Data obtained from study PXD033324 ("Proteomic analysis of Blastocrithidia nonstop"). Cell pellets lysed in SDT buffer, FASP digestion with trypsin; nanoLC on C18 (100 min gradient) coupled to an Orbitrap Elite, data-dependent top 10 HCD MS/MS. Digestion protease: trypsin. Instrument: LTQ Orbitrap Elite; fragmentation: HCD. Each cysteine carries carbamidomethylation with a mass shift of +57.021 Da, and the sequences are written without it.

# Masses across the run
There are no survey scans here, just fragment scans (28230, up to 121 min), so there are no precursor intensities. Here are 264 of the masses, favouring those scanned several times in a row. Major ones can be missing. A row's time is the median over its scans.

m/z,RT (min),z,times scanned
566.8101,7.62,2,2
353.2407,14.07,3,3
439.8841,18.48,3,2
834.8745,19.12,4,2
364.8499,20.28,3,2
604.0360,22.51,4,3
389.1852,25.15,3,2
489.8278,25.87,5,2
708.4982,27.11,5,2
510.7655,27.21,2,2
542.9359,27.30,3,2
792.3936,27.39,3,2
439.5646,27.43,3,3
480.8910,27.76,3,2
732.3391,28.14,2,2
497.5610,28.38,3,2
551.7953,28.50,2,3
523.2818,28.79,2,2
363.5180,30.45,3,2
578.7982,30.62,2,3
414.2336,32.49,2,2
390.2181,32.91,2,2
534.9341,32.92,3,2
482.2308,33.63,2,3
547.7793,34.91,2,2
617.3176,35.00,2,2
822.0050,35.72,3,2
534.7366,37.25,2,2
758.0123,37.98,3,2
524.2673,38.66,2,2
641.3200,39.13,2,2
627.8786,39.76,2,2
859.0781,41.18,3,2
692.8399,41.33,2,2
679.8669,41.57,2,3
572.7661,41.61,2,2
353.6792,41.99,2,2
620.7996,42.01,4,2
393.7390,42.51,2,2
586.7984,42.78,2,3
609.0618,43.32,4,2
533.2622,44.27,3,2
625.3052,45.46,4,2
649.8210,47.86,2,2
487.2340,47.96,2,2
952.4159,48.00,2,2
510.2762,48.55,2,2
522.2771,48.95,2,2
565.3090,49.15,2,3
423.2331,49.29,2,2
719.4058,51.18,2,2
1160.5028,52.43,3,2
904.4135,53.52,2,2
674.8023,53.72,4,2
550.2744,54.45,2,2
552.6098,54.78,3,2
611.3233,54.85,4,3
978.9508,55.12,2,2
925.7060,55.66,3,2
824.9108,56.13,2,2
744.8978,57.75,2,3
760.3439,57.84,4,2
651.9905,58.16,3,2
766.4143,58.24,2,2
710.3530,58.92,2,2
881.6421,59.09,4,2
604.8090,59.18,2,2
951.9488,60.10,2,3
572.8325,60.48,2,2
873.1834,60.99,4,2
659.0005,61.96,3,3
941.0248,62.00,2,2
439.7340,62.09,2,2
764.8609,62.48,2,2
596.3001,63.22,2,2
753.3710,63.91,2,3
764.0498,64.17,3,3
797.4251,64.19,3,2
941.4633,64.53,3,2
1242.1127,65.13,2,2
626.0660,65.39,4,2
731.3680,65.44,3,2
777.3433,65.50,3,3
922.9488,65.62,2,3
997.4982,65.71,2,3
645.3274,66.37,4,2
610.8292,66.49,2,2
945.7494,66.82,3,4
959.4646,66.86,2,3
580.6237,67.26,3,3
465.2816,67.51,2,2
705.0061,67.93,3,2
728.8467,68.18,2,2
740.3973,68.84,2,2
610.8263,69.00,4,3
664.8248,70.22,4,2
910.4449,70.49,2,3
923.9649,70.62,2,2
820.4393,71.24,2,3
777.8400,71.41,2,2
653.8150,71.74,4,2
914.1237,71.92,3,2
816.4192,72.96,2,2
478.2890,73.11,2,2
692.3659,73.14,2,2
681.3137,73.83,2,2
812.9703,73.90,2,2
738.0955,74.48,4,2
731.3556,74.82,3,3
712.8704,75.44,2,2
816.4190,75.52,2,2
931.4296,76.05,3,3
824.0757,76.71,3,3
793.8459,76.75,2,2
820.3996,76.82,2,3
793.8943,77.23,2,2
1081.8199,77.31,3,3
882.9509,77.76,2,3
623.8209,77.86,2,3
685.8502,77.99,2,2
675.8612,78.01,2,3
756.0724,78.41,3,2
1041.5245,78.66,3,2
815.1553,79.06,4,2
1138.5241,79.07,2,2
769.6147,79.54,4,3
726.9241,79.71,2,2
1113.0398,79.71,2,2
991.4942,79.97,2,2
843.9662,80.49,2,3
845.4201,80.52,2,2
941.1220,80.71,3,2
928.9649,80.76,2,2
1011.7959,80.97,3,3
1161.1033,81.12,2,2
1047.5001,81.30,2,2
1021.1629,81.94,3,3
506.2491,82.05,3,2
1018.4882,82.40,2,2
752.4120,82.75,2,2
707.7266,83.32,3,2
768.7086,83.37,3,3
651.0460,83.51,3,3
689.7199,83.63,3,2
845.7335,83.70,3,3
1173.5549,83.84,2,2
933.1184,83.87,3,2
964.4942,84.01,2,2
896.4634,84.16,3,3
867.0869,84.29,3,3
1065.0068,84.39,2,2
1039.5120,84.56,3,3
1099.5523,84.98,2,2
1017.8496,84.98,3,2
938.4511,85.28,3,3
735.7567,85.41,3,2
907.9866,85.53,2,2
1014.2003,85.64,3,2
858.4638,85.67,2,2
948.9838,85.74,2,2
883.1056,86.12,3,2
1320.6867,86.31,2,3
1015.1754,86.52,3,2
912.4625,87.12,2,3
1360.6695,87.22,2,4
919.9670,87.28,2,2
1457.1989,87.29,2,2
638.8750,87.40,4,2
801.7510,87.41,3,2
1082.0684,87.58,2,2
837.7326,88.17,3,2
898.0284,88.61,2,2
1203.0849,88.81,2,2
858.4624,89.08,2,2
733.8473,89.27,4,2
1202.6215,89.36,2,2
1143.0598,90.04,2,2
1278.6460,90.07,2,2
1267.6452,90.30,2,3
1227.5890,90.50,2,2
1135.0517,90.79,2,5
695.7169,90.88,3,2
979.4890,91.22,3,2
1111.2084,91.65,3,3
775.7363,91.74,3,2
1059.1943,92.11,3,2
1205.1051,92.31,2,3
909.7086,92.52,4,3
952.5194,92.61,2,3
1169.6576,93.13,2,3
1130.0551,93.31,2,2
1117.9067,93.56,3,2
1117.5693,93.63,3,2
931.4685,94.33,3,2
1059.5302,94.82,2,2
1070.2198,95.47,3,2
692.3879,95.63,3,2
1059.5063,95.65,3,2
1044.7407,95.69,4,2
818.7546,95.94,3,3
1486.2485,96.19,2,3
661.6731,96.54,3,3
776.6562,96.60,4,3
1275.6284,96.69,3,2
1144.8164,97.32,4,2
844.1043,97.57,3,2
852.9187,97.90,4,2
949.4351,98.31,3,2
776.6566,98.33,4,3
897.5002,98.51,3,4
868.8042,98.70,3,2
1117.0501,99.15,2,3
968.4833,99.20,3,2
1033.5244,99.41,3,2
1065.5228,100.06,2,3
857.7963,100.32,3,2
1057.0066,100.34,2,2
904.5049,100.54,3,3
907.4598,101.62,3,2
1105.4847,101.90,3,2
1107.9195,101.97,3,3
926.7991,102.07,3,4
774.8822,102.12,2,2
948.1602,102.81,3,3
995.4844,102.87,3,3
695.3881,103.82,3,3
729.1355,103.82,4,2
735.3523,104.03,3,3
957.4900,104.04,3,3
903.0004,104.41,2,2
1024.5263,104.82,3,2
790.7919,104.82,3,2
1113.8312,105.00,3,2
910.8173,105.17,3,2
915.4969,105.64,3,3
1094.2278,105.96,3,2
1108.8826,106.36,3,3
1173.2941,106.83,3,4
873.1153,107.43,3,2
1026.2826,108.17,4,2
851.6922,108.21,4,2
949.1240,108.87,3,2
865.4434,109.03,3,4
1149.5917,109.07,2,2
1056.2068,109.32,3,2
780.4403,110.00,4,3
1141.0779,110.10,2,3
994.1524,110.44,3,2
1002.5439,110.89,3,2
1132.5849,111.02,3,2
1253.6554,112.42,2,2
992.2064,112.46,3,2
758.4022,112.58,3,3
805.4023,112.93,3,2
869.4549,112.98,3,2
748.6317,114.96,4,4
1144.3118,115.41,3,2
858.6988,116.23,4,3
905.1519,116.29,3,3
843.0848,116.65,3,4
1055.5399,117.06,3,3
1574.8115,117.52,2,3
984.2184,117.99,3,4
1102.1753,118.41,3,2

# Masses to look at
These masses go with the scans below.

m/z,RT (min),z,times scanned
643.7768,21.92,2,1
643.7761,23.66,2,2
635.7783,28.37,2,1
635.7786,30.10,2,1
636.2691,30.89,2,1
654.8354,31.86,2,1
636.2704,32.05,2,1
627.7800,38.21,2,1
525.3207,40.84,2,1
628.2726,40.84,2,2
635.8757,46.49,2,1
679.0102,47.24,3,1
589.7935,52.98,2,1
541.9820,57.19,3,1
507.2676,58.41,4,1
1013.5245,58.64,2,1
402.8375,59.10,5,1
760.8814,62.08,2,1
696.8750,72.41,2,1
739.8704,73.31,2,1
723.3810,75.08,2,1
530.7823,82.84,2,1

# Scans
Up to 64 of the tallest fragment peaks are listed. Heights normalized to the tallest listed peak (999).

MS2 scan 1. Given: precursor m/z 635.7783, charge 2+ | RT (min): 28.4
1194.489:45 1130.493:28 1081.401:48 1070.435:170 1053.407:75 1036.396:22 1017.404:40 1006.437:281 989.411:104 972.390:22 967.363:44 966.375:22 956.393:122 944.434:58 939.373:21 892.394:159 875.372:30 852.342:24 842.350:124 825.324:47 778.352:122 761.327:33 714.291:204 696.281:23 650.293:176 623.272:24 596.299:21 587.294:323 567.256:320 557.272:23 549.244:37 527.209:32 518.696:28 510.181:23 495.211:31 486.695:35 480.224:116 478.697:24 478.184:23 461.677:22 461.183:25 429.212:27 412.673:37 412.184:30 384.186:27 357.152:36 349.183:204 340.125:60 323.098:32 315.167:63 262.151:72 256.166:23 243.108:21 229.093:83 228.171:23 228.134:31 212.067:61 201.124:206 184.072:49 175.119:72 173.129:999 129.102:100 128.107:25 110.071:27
Putative peptide: SINNQM[+15.9949]SMSSR 0.99
Peak identities: a2 (173.129), y1 (175.119), b2 (201.124), internal IN (228.134), internal NN (229.093), internal NQ (243.108), y2 (262.151), b3 (315.167), y3 (349.183), internal NNQ (357.152), b4-NH3 (412.184), y7-H2O(2+) (412.673), b4 (429.212), y8(2+) (478.697), y4 (480.224), y9-NH3(2+) (527.209), y5-H2O (549.244), b5 (557.272), y5 (567.256), y6-CH4SO (650.293), y6-H2O (696.281), y6 (714.291), y7-CH4SO (778.352), y7-NH3 (825.324), y7 (842.350), y8-CH4SO (892.394), y8-NH3 (939.373), y8 (956.393), y9-CH4SO (1006.437), y9-NH3 (1053.407), y9 (1070.435)

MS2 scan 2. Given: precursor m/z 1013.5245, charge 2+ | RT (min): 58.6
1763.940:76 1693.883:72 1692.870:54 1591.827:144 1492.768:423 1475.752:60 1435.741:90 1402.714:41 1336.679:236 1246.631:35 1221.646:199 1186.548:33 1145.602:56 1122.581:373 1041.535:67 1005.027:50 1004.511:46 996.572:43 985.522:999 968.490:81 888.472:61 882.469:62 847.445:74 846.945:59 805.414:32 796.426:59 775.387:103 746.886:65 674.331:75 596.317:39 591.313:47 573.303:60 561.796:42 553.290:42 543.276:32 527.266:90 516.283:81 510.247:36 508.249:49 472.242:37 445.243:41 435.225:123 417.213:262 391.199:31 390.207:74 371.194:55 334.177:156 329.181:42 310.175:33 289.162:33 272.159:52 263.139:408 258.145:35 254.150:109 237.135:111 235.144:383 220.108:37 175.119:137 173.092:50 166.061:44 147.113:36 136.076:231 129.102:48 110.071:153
Putative peptide: YVATVGVDVHPLTFHTNR 0.99
Peak identities: H immonium (110.071), Y immonium (136.076), internal AT (173.092), y1 (175.119), a2 (235.144), internal VH (237.135), internal VAT-H2O (254.150), internal TVG (258.145), b2 (263.139), internal VAT (272.159), y2 (289.162), internal ATVG (329.181), b3 (334.177), internal VGVD (371.194), y3 (390.207), b4-H2O (417.213), b4 (435.225), y4-NH3 (510.247), b5-H2O (516.283), y4 (527.266), y9-NH3(2+) (553.290), y9(2+) (561.796), b6-H2O (573.303), b6 (591.313), internal PLTFH (596.317), y5 (674.331), y13(2+) (746.886), y6 (775.387), y14(2+) (796.426), b8 (805.414), y15(2+) (846.945), y15(2+) isotope (847.445), y16(2+) (882.469), y7 (888.472), y8-NH3 (968.490), y8 (985.522), p-H2O(2+) (1004.511), p-NH3(2+) (1005.027), b10 (1041.535), y9 (1122.581), y10 (1221.646), y11 (1336.679), y12 (1435.741), y13-NH3 (1475.752), y13 (1492.768), y14 (1591.827), y15 (1692.870), y15 isotope (1693.883), y16 (1763.940)

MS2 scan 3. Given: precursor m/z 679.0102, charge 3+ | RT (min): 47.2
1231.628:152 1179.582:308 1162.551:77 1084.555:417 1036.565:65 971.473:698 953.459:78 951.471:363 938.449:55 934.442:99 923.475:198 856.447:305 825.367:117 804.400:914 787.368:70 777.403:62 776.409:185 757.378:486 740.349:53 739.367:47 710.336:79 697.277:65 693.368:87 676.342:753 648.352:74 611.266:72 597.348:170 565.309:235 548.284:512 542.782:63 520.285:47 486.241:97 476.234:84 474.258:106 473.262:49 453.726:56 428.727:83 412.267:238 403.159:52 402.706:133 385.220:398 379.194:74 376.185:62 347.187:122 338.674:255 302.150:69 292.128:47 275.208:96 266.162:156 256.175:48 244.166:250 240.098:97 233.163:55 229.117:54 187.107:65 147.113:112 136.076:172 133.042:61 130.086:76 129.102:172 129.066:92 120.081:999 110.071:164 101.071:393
Putative peptide: RVEYQQFLDVCGQHKK 0.99
Peak identities: Q immonium (101.071), H immonium (110.071), b2-NH3(2+) (120.081), y1-H2O (129.102), y1-NH3 (130.086), C(cam) immonium (133.042), Y immonium (136.076), y1 (147.113), internal VE (229.117), b2 (256.175), internal HK (266.162), y2 (275.208), internal YQ (292.128), b5(2+) (338.674), internal FLD (376.185), y6(2+) (379.194), b3 (385.220), b6(2+) (402.706), y3 (412.267), y7(2+) (428.727), b7(2+) (476.234), y8(2+) (486.241), a4 (520.285), y9(2+) (542.782), b4 (548.284), y5 (597.348), b5 (676.342), y6-NH3 (740.349), y6 (757.378), a6 (776.409), b6-NH3 (787.368), b6 (804.400), y7 (856.447), a7 (923.475), b7-NH3 (934.442), b7 (951.471), y8-H2O (953.459), y8 (971.473), y9 (1084.555), b9-NH3 (1162.551), b9 (1179.582), y10 (1231.628)

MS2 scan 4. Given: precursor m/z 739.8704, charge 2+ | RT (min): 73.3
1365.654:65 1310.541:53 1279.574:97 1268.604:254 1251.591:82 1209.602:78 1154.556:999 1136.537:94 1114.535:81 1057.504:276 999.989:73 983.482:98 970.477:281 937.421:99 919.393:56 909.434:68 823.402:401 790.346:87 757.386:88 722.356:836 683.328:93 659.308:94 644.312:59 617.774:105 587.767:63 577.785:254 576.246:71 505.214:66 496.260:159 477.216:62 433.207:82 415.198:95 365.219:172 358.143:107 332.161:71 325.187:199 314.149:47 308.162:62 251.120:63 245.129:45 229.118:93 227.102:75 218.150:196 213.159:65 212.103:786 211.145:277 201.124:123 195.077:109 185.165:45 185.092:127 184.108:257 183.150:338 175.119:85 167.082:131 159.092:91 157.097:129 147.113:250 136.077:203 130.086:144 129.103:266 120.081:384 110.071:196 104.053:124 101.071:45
Putative peptide: LPNPSFTPEMFAK 0.99
Peak identities: M immonium (104.053), F immonium (120.081), y1-H2O (129.103), y1-NH3 (130.086), y1 (147.113), internal PS-CO (157.097), internal PS-H2O (167.082), a2 (183.150), internal PN-CO (184.108), internal PS (185.092), y2-NH3 (201.124), b2 (211.145), internal PN (212.103), y2 (218.150), internal PE (227.102), b3-NH3 (308.162), internal PSF-H2O (314.149), b3 (325.187), internal PSF (332.161), internal PEM (358.143), y3 (365.219), internal PSFT (433.207), y4 (496.260), internal PEMF (505.214), internal PEMFA (576.246), y10(2+) (577.785), internal PSFTPE (659.308), y12(2+) (683.328), y6 (722.356), b7 (757.386), y7 (823.402), y8 (970.477), b9 (983.482), y9 (1057.504), b10 (1114.535), y10-H2O (1136.537), y10 (1154.556), y11 (1268.604), y12 (1365.654)

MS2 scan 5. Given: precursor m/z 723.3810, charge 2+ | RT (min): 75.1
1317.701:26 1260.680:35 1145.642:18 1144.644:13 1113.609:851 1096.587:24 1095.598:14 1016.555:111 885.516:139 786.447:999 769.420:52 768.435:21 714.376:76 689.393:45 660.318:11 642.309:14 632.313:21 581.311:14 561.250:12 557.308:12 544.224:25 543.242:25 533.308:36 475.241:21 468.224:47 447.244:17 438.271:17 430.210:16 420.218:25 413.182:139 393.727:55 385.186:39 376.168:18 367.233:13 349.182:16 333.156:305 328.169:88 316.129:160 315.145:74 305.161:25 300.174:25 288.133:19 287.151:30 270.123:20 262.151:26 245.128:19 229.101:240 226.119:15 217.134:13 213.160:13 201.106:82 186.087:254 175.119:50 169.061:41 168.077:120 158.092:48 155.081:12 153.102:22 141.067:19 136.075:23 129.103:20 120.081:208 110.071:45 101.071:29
Putative peptide: QGFPMVPGVLASSR 0.99
Peak identities: a1 (101.071), F immonium (120.081), internal PG (155.081), a2 (158.092), b2-H2O (168.077), b2-NH3 (169.061), y1 (175.119), b2 (186.087), internal PM-CO (201.106), internal VL (213.160), internal FP-CO (217.134), internal PM (229.101), internal FP (245.128), y2 (262.151), a3 (305.161), b3-H2O (315.145), b3-NH3 (316.129), internal PMV (328.169), b3 (333.156), y3 (349.182), internal PGVL (367.233), internal FPM (376.168), y8(2+) (393.727), b4-NH3 (413.182), y4 (420.218), b4 (430.210), internal PGVLA (438.271), internal FPMV (475.241), y5 (533.308), b5-H2O (543.242), b5-NH3 (544.224), y11(2+) (557.308), b5 (561.250), internal PMVPGV (581.311), b6-H2O (642.309), b6 (660.318), y7 (689.393), p-H2O(2+) (714.376), y8-H2O (768.435), y8-NH3 (769.420), y8 (786.447), y9 (885.516), y10 (1016.555), y11-H2O (1095.598), y11-NH3 (1096.587), y11 (1113.609), y12 (1260.680), y13 (1317.701)

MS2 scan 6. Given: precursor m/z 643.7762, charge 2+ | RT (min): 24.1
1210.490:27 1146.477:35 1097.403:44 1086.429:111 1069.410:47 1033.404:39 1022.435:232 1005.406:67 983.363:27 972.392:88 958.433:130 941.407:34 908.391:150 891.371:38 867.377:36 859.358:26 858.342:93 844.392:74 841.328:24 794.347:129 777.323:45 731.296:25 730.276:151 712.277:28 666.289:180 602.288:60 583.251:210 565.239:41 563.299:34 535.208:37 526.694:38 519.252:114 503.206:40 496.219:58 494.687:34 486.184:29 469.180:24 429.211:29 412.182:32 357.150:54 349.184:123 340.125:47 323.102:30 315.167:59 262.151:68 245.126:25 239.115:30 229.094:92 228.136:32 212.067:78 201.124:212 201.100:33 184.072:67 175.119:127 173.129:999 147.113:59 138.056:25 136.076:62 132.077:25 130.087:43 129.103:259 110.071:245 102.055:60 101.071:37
Compared with scan 1, this peptide measures about 16.00 Da heavier. Recurring here: that scan's b2, b3, b4, y1, y2 and y3. Moved by the same mass: scan 1's y4 to 496.219, y5 to 583.251, y7 to 858.342, y8 to 972.392, y9 to 1086.429.
Putative peptide: SINNQM[+15.9949]SM[+15.9949]SSR 0.99
Peak identities: Q immonium (101.071), a2 (173.129), y1 (175.119), internal NN-CO (201.100), b2 (201.124), internal IN (228.136), internal NN (229.094), y2-NH3 (245.126), y2 (262.151), b3 (315.167), y3 (349.184), internal NNQ (357.150), b4-NH3 (412.182), b4 (429.211), y4 (496.219), y5-CH4SO (519.252), y9-NH3(2+) (535.208), y5-H2O (565.239), y5 (583.251), y6-CH4SO (666.289), y6-H2O (712.277), y7-CH4SO (794.347), y7 (858.342), y8-CH4SO (908.391), y8 (972.392), y9-CH4SO (1022.435), y9-NH3 (1069.410), y9 (1086.429)

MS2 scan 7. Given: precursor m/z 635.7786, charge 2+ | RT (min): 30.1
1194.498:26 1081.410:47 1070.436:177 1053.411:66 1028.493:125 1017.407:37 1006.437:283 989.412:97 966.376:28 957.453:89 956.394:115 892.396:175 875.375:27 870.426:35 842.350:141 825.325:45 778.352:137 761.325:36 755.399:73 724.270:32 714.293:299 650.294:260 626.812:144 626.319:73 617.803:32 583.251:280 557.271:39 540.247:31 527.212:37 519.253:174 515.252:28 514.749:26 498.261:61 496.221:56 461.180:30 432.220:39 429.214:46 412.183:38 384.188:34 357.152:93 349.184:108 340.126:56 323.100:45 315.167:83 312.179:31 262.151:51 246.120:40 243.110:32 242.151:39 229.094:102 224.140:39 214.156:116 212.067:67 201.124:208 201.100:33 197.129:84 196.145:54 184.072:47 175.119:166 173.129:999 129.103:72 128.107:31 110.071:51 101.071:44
Same precursor as scan 1, but 2 min later. A modification may sit on another residue here, which would move the fragments between the two sites. Recurring here: that scan's b5, y1, y2, y3, y6, y7, y8 and y9.
Putative peptide: SINNQMSM[+15.9949]SSR 0.99
Peak identities: Q immonium (101.071), a2 (173.129), y1 (175.119), internal NN-CO (201.100), b2 (201.124), internal NN (229.094), internal NQ (243.110), y2 (262.151), b3 (315.167), y3 (349.184), internal NNQ (357.152), b4-NH3 (412.183), b4 (429.214), y4-CH4SO (432.220), internal NQMS (461.180), y4 (496.221), y5-CH4SO (519.253), y9-NH3(2+) (527.212), b5-NH3 (540.247), b5 (557.271), y5 (583.251), y6-CH4SO (650.294), y6 (714.293), y7-CH4SO (778.352), y7-NH3 (825.325), y7 (842.350), y8-CH4SO (892.396), y8 (956.394), y9-CH4SO (1006.437), y9-NH3 (1053.411), y9 (1070.436)

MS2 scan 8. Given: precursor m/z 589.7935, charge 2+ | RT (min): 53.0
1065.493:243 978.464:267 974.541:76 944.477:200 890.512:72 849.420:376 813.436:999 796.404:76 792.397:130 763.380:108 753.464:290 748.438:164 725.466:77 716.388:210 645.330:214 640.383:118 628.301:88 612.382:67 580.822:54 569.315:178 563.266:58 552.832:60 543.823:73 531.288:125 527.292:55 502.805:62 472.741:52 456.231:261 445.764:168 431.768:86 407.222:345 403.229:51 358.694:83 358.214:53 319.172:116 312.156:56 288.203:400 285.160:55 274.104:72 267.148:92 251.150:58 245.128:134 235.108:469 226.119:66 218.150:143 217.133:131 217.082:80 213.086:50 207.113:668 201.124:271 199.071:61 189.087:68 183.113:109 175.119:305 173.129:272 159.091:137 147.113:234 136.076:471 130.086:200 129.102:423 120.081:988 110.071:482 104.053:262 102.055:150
Putative peptide: LSEGFNGADLR 0.99
Peak identities: E immonium (102.055), F immonium (120.081), a2 (173.129), y1 (175.119), b2-H2O (183.113), b2 (201.124), internal SEG (274.104), y2 (288.203), b3-H2O (312.156), y3 (403.229), y5 (531.288), y6-NH3 (628.301), y6 (645.330), y7 (792.397), y8 (849.420), y9 (978.464), y10 (1065.493)

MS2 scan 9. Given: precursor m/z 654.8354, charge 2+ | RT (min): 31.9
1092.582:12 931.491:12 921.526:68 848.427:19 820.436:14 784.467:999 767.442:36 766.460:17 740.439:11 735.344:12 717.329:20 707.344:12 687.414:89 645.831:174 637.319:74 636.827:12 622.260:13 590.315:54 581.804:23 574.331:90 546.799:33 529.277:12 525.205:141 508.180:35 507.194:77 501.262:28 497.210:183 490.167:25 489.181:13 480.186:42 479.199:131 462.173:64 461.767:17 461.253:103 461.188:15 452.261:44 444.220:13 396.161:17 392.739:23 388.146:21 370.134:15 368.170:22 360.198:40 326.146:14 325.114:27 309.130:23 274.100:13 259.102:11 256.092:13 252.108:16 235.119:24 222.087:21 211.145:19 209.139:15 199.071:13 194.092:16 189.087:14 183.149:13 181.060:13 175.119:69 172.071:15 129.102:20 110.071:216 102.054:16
Putative peptide: ESGNHPLLTGQR 0.99
Peak identities: a1 (102.054), H immonium (110.071), internal GN (172.071), y1 (175.119), internal PL-CO (183.149), a2 (189.087), b2-H2O (199.071), internal PL (211.145), internal HP (235.119), internal NH (252.108), b3-H2O (256.092), internal SGN (259.102), b3 (274.100), internal GNH (309.130), y3 (360.198), b4-H2O (370.134), b4 (388.146), y7(2+) (392.739), internal SGNH (396.161), y4-NH3 (444.220), y8-H2O(2+) (452.261), a5 (497.210), b5-H2O (507.194), b5-NH3 (508.180), b5 (525.205), y10(2+) (546.799), y5 (574.331), y11-NH3(2+) (581.804), y11(2+) (590.315), b6 (622.260), p-H2O(2+) (645.831), y6 (687.414), a7 (707.344), b7-H2O (717.329), b7 (735.344), y7-H2O (766.460), y7-NH3 (767.442), y7 (784.467), a8 (820.436), b8 (848.427), y8 (921.526), y10 (1092.582)

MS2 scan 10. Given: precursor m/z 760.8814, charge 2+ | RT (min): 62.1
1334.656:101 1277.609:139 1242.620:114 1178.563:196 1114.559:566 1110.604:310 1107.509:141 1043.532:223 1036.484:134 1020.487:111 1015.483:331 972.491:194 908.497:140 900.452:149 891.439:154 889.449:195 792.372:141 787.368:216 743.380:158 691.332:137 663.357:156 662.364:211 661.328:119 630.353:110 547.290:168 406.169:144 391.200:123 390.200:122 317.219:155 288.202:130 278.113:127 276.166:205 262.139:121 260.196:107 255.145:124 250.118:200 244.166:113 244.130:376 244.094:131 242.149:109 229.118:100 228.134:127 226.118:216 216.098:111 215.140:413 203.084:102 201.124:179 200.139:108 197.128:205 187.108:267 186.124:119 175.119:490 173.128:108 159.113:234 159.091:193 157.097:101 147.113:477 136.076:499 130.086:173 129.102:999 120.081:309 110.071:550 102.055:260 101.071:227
Putative peptide: SVGVAAM[+15.9949]QMVNEIR 0.98
Peak identities: Q immonium (101.071), E immonium (102.055), a2 (159.113), y1 (175.119), b2 (187.108), b3-H2O (226.118), internal GVA (228.134), internal VAA (242.149), b3 (244.130), y2 (288.202), y5 (630.353), y6-H2O (743.380), y7 (889.449), y8-CH4SO (972.491), y8 (1036.484), y9 (1107.509), y10-CH4SO (1114.559), y10 (1178.563), y11 (1277.609), y12 (1334.656)

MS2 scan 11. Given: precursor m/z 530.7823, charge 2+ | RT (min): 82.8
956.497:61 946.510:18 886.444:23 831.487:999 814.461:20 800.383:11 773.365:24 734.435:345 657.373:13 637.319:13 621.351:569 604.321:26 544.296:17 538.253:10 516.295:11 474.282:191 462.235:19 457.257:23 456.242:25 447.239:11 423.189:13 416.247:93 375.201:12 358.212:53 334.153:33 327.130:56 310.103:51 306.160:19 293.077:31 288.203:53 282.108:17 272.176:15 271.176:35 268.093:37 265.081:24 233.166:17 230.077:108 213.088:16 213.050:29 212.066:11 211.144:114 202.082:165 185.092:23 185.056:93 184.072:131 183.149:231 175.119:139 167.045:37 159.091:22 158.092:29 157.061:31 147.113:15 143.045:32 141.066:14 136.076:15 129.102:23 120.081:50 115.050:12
Putative peptide: NDPLFWLR 0.99
Peak identities: F immonium (120.081), y1-NH3 (158.092), W immonium (159.091), y1 (175.119), internal PL-CO (183.149), internal DP-CO (185.092), a2 (202.082), internal PL (211.144), b2-H2O (212.066), b2-NH3 (213.050), internal DP (213.088), b2 (230.077), y2-NH3 (271.176), y2 (288.203), internal FW-CO (306.160), b3-NH3 (310.103), b3 (327.130), internal FW (334.153), internal PLF (358.212), y6(2+) (416.247), b4-NH3 (423.189), internal LFW (447.239), y3-NH3 (457.257), y3 (474.282), y4-NH3 (604.321), y4 (621.351), internal PLFWL (657.373), y5 (734.435), b6 (773.365), y6-NH3 (814.461), y6 (831.487), b7 (886.444), y7 (946.510)

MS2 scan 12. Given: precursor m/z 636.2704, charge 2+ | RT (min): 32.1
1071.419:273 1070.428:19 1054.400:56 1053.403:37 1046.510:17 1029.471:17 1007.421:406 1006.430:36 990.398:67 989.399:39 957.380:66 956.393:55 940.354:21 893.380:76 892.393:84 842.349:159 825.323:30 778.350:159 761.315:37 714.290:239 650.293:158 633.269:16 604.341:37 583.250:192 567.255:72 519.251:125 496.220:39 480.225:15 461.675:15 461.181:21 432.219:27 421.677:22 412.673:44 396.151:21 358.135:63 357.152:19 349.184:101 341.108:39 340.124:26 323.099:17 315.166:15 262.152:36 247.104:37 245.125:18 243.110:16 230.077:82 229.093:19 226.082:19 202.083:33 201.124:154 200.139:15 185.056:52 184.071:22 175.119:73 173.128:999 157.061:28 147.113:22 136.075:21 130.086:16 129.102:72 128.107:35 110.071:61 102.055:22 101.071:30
Against scan 7, this peptide measures about 0.98 Da heavier. Recurring here: that scan's b2, b3, y1, y2, y3, y6 and y7. Shifted by that mass: that scan's y8 to 957.380, y9 to 1071.419.
Putative peptide: SINN[+0.9840]QM[+15.9949]SMSSR 0.50; SINN[+0.9840]QMSM[+15.9949]SSR 0.45
Peak identities under the best match: Q immonium (101.071), a2 (173.128), y1 (175.119), b2 (201.124), internal NN[+0.9840]-CO (202.083), internal NN[+0.9840] (230.077), y2-NH3 (245.125), y2 (262.152), b3 (315.166), y3 (349.184), internal NN[+0.9840]Q (358.135), y7-H2O(2+) (412.673), y7(2+) (421.677), y4 (480.225), y5 (567.255), y6-CH4SO (650.293), y6 (714.290), y7-CH4SO (778.350), y7-NH3 (825.323), y7 (842.349), y8-CH4SO (893.380), y8-NH3 (940.354), y8 (957.380), y9-CH4SO (1007.421), y9-H2O (1053.403), y9-NH3 (1054.400), y9 (1071.419)

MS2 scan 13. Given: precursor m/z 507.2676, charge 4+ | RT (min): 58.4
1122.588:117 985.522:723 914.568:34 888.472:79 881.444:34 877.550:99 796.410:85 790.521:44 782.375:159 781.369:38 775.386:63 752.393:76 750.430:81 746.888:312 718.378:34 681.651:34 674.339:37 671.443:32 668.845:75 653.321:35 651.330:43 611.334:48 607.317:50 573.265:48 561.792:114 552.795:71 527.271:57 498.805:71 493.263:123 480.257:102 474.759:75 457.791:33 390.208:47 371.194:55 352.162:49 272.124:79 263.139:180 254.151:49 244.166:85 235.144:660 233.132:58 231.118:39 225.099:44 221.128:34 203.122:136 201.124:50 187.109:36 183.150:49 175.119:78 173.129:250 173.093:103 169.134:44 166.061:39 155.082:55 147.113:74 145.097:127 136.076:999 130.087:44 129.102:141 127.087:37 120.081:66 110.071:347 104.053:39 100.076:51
The same neutral mass as scan 2, in a different charge state and at about the same time. Shared peaks include scan 2's y5, y6, y7, y8, y9, y9(2+), y13(2+) and y14(2+).
Putative peptide: YVATVGVDVHPLTFHTNR 0.99
Peak identities: H immonium (110.071), F immonium (120.081), Y immonium (136.076), internal AT-CO (145.097), internal AT-H2O (155.082), internal AT (173.093), internal TV-CO (173.129), y1 (175.119), internal TV (201.124), a2 (235.144), b2 (263.139), internal GVD (272.124), internal DVH (352.162), internal VGVD (371.194), y3 (390.208), y8(2+) (493.263), y4 (527.271), y9-H2O(2+) (552.795), y9(2+) (561.792), y10(2+) (611.334), y11(2+) (668.845), y5 (674.339), y12(2+) (718.378), y13(2+) (746.888), y6 (775.386), y14(2+) (796.410), y7 (888.472), y8 (985.522), y9 (1122.588)

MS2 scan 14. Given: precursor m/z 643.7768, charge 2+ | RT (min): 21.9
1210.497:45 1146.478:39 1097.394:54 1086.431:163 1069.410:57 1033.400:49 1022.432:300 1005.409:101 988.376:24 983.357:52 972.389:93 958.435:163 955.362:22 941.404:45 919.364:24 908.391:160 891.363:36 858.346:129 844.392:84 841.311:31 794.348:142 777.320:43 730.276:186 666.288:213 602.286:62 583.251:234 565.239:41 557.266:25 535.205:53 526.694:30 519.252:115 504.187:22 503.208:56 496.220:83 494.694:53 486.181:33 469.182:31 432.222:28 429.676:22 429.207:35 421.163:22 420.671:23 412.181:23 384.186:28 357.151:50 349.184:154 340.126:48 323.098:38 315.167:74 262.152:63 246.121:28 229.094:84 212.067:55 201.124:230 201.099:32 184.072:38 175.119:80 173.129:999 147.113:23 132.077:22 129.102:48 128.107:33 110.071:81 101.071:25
Same precursor as scan 6, but 2 min earlier. Recurring here: that scan's y1, y2, y3, y4, y5, y7, y8 and y9.
Putative peptide: SINNQM[+15.9949]SM[+15.9949]SSR 0.99
Peak identities: Q immonium (101.071), a2 (173.129), y1 (175.119), internal NN-CO (201.099), b2 (201.124), internal NN (229.094), y2 (262.152), b3 (315.167), y3 (349.184), internal NNQ (357.151), b4-NH3 (412.181), y7-H2O(2+) (420.671), y7-NH3(2+) (421.163), b4 (429.207), y7(2+) (429.676), y4-CH4SO (432.222), y4 (496.220), internal NNQM[+15.9949] (504.187), y5-CH4SO (519.252), y9-NH3(2+) (535.205), b5 (557.266), y5-H2O (565.239), y5 (583.251), y6-CH4SO (666.288), y7-CH4SO (794.348), y7 (858.346), y8-CH4SO (908.391), y8-NH3 (955.362), y8 (972.389), y9-CH4SO (1022.432), y9-NH3 (1069.410), y9 (1086.431)

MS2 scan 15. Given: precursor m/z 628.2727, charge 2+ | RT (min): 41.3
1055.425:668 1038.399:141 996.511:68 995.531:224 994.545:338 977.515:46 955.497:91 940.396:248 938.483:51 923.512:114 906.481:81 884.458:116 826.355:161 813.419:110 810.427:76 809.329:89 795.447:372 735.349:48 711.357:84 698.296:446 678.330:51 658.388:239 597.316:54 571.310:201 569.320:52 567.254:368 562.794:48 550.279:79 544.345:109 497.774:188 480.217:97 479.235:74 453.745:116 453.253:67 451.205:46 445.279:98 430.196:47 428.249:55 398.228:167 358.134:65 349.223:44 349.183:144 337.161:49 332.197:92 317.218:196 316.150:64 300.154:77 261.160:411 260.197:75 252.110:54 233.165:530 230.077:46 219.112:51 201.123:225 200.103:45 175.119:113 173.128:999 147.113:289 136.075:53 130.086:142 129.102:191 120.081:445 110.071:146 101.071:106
Relative to scan 1, this peptide measures about 15.01 Da lighter. The peaks in common include scan 1's b2, y1, y3 and y5. Shifted by that mass: that scan's y9 to 1055.425.
Putative peptide: SIN[+0.9840]NQMSMSSR 0.99
Peak identities: Q immonium (101.071), a2 (173.128), y1 (175.119), b2 (201.123), b3 (316.150), y3 (349.183), internal N[+0.9840]NQ (358.134), b4 (430.196), y5 (567.254), y6 (698.296), y7-NH3 (809.329), y7 (826.355), y8 (940.396), y9-NH3 (1038.399), y9 (1055.425)

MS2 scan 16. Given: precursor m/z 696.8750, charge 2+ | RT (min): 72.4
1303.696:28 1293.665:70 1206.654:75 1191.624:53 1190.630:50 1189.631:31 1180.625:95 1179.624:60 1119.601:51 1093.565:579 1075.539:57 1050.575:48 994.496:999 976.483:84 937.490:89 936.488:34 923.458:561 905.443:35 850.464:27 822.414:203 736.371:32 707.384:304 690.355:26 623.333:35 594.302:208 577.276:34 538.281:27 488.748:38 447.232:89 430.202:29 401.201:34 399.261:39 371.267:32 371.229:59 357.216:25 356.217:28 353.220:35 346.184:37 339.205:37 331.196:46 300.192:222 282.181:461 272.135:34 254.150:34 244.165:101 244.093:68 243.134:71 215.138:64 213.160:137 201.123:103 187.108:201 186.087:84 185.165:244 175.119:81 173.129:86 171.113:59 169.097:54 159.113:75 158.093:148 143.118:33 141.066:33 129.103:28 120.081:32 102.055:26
Putative peptide: VSIVATDIFTGNR 0.99
Peak identities: F immonium (120.081), internal VA-CO (143.118), y1-NH3 (158.093), a2 (159.113), b2-H2O (169.097), internal VA (171.113), internal SI-CO (173.129), y1 (175.119), internal IV-CO (185.165), b2 (187.108), internal SI (201.123), internal IV (213.160), y2-NH3 (272.135), b3-H2O (282.181), b3 (300.192), y3 (346.184), internal SIVA (371.229), a4 (371.267), b4 (399.261), internal ATDI (401.201), y4-NH3 (430.202), y4 (447.232), y9-H2O(2+) (488.748), y10-H2O(2+) (538.281), y5-NH3 (577.276), y5 (594.302), y6-NH3 (690.355), y6 (707.384), y7 (822.414), y8-H2O (905.443), y8 (923.458), y9-H2O (976.483), y9 (994.496), y10 (1093.565), y11-NH3 (1189.631), y11 (1206.654)

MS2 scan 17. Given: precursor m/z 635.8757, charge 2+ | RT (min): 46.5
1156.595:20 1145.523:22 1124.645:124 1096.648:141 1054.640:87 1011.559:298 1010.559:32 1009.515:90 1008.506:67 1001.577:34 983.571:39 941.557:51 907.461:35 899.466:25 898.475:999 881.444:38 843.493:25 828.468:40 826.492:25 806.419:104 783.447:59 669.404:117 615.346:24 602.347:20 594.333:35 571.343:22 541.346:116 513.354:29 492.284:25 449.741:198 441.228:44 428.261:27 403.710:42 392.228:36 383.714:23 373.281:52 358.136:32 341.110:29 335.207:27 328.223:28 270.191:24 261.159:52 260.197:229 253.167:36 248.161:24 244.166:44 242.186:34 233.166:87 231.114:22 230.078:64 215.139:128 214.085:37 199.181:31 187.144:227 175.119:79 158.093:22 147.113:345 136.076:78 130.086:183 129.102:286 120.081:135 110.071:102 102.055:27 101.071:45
Putative peptide: LRGTIQNDILK 0.99
Peak identities: Q immonium (101.071), y1-H2O (129.102), y1-NH3 (130.086), y1 (147.113), internal TI-CO (187.144), internal TI (215.139), internal ND (230.078), y2-H2O (242.186), b2-NH3 (253.167), y2 (260.197), b2 (270.191), b6(2+) (335.207), internal QND (358.136), y3 (373.281), b7-NH3(2+) (383.714), b7(2+) (392.228), b4 (428.261), b8-NH3(2+) (441.228), b8(2+) (449.741), y9-H2O(2+) (492.284), a5 (513.354), b5 (541.346), y5 (602.347), b6 (669.404), b7 (783.447), y7 (843.493), b8-NH3 (881.444), b8 (898.475), b9 (1011.559), a10 (1096.648), b10 (1124.645)

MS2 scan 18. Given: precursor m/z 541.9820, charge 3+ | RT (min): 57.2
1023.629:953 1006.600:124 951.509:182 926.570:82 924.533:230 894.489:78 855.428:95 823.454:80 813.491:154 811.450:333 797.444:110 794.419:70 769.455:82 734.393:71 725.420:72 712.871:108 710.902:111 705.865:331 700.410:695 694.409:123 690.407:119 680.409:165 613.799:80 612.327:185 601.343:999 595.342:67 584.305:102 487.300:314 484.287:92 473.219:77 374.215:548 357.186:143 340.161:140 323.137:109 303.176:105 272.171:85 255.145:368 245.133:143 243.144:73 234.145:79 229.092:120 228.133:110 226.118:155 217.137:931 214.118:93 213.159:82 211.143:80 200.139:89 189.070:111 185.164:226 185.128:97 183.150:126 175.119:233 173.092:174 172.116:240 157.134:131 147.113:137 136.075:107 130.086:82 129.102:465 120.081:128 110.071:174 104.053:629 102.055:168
Putative peptide: MLNNKPLIVNIAQR 0.99
Peak identities: M immonium (104.053), internal IA-CO (157.134), y1 (175.119), internal PL-CO (183.150), internal IA (185.128), internal IV-CO (185.164), internal LN-CO (200.139), internal PL (211.143), internal IV (213.159), internal VN (214.118), a2 (217.137), internal LN (228.133), internal NN (229.092), internal NK (243.144), b2 (245.133), y2 (303.176), y3-NH3 (357.186), y3 (374.215), b4 (473.219), y4 (487.300), y5 (601.343), y12(2+) (690.407), y6 (700.410), b13(2+) (725.420), b7-NH3 (794.419), b7 (811.450), y7 (813.491), b8 (924.533), y8 (926.570), y9-NH3 (1006.600), y9 (1023.629)

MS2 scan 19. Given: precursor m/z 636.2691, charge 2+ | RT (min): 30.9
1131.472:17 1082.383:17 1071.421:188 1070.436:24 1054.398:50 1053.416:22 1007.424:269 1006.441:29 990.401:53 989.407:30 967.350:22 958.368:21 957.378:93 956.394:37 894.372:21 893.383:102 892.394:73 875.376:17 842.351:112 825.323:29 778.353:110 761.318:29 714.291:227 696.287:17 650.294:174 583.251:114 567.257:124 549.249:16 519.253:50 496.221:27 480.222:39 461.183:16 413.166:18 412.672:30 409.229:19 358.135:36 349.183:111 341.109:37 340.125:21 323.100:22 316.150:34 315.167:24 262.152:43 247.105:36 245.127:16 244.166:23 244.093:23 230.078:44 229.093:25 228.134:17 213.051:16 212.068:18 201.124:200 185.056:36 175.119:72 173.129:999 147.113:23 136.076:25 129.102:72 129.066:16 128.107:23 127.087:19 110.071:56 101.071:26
Against scan 7, the neutral mass is about 0.98 Da heavier. Recurring here: scan 7's b2, b3, y1, y2, y3, y6 and y7. Shifted by that mass: scan 7's y8 to 957.378, y9 to 1071.421.
Putative peptide: SINN[+0.9840]QM[+15.9949]SMSSR 0.60; SINN[+0.9840]QMSM[+15.9949]SSR 0.20; SIN[+0.9840]NQM[+15.9949]SMSSR 0.20
Peak identities under the best match: Q immonium (101.071), a2 (173.129), y1 (175.119), b2 (201.124), internal IN (228.134), internal NN[+0.9840] (230.078), internal N[+0.9840]Q (244.093), y2-NH3 (245.127), y2 (262.152), b3 (315.167), y3 (349.183), internal NN[+0.9840]Q (358.135), y7-H2O(2+) (412.672), b4-NH3 (413.166), y4 (480.222), y5-H2O (549.249), y5 (567.257), y6-CH4SO (650.294), y6-H2O (696.287), y6 (714.291), y7-CH4SO (778.353), y7-NH3 (825.323), y7 (842.351), y8-CH4SO (893.383), y8 (957.378), y9-CH4SO (1007.424), y9-H2O (1053.416), y9-NH3 (1054.398), y9 (1071.421)

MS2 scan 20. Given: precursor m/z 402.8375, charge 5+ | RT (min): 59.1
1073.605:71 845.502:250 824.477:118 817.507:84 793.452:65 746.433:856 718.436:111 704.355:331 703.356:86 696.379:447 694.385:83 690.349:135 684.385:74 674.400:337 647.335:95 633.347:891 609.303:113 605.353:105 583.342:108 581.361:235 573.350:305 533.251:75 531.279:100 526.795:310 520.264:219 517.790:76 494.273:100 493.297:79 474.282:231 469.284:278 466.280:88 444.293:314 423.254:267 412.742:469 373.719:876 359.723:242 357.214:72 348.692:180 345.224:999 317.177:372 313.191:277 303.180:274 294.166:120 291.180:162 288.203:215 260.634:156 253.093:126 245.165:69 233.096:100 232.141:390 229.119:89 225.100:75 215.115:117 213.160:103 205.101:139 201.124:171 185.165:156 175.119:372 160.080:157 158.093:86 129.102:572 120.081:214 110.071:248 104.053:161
Putative peptide: HRPEIIVIDLKDHVLGR 0.99
Peak identities: H immonium (110.071), y1-NH3 (158.093), y1 (175.119), internal IV-CO (185.165), internal ID-CO (201.124), internal IV (213.160), y2-NH3 (215.115), internal DH-CO (225.100), internal ID (229.119), y2 (232.141), internal DH (253.093), b4(2+) (260.634), y5(2+) (291.180), b2 (294.166), y8(3+) (313.191), b5(2+) (317.177), y3 (345.224), y6(2+) (348.692), internal DLK (357.214), b6(2+) (373.719), y7(2+) (412.742), b7(2+) (423.254), y4 (444.293), y8(2+) (469.284), internal LKDH (494.273), y9-H2O(2+) (517.790), b4 (520.264), y9(2+) (526.795), y5 (581.361), y10(2+) (583.342), a5 (605.353), b5 (633.347), y6 (696.379), a6 (718.436), b6 (746.433), a7 (817.507), y7 (824.477), b7 (845.502), b9 (1073.605)

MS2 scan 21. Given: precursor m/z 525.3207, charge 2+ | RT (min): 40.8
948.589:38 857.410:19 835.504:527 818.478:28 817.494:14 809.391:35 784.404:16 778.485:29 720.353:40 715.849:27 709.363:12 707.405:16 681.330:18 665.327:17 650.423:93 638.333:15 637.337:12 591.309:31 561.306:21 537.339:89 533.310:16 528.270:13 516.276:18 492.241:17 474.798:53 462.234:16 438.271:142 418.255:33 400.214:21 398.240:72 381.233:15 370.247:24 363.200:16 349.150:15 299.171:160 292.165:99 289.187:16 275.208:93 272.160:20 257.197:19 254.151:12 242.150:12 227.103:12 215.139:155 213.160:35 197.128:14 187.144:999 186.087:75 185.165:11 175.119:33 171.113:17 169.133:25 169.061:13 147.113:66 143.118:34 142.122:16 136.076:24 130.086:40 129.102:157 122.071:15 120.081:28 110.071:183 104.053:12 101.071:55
Putative peptide: TLGQLVYKK 0.99
Peak identities: Q immonium (101.071), y1-H2O (129.102), y1-NH3 (130.086), Y immonium (136.076), internal LG-CO (143.118), y1 (147.113), internal LG (171.113), internal LV-CO (185.165), internal GQ (186.087), a2 (187.144), b2-H2O (197.128), internal LV (213.160), b2 (215.139), internal QL (242.150), b3-H2O (254.151), y2-H2O (257.197), b3 (272.160), y2 (275.208), internal YK (292.165), internal LGQ (299.171), y6-NH3(2+) (381.233), internal GQLV (398.240), y7(2+) (418.255), y3 (438.271), y8(2+) (474.798), y4 (537.339), y5 (650.423), y6 (778.485), y7-NH3 (818.478), y7 (835.504), y8 (948.589)

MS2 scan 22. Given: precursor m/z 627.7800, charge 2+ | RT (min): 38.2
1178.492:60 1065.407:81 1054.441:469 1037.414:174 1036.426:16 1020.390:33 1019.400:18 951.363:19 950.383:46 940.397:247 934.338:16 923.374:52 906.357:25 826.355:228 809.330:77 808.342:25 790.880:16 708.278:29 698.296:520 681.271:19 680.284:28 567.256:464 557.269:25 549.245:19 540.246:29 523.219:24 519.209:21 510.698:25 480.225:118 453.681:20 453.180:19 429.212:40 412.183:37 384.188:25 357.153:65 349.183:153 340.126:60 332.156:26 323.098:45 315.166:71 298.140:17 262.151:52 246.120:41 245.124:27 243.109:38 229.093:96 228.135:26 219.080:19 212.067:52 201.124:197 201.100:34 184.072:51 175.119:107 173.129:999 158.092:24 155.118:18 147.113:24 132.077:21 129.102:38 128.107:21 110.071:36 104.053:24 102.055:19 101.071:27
Against scan 15, this peptide measures about 0.99 Da lighter. Shared peaks include scan 15's b2, y1, y3, y5, y6, y7 and y8. Moved by the same mass: scan 15's b3 to 315.166, b4 to 429.212, y9 to 1054.441.
Putative peptide: SINNQMSMSSR 0.99
Peak identities: Q immonium (101.071), M immonium (104.053), y1-NH3 (158.092), a2 (173.129), y1 (175.119), internal NN-CO (201.100), b2 (201.124), internal MS (219.080), internal IN (228.135), internal NN (229.093), internal NQ (243.109), y2-NH3 (245.124), y2 (262.151), b3-NH3 (298.140), b3 (315.166), y3-NH3 (332.156), y3 (349.183), internal NNQ (357.153), b4-NH3 (412.183), b4 (429.212), y4 (480.225), y9-NH3(2+) (519.209), b5-NH3 (540.246), y5-H2O (549.245), b5 (557.269), y5 (567.256), y6-H2O (680.284), y6-NH3 (681.271), y6 (698.296), y7-H2O (808.342), y7-NH3 (809.330), y7 (826.355), y8-NH3 (923.374), y8 (940.397), y9-H2O (1036.426), y9-NH3 (1037.414), y9 (1054.441)

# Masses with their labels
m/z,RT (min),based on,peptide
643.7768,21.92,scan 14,SINNQM[+15.9949]SM[+15.9949]SSR
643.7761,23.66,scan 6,SINNQM[+15.9949]SM[+15.9949]SSR
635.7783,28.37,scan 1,SINNQM[+15.9949]SMSSR
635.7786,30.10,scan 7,SINNQMSM[+15.9949]SSR
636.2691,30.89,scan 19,SINN[+0.9840]QM[+15.9949]SMSSR (site uncertain)
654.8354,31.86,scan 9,ESGNHPLLTGQR
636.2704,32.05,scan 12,SINN[+0.9840]QM[+15.9949]SMSSR (site uncertain)
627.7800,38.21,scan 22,SINNQMSMSSR
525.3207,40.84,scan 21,TLGQLVYKK
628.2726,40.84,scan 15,SIN[+0.9840]NQMSMSSR
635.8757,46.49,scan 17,LRGTIQNDILK
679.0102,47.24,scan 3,RVEYQQFLDVCGQHKK
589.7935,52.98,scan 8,LSEGFNGADLR
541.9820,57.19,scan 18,MLNNKPLIVNIAQR
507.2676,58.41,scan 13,YVATVGVDVHPLTFHTNR
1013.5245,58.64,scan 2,YVATVGVDVHPLTFHTNR
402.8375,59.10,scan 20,HRPEIIVIDLKDHVLGR
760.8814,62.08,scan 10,SVGVAAM[+15.9949]QMVNEIR
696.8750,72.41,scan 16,VSIVATDIFTGNR
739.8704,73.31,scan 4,LPNPSFTPEMFAK
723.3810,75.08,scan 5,QGFPMVPGVLASSR
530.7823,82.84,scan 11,NDPLFWLR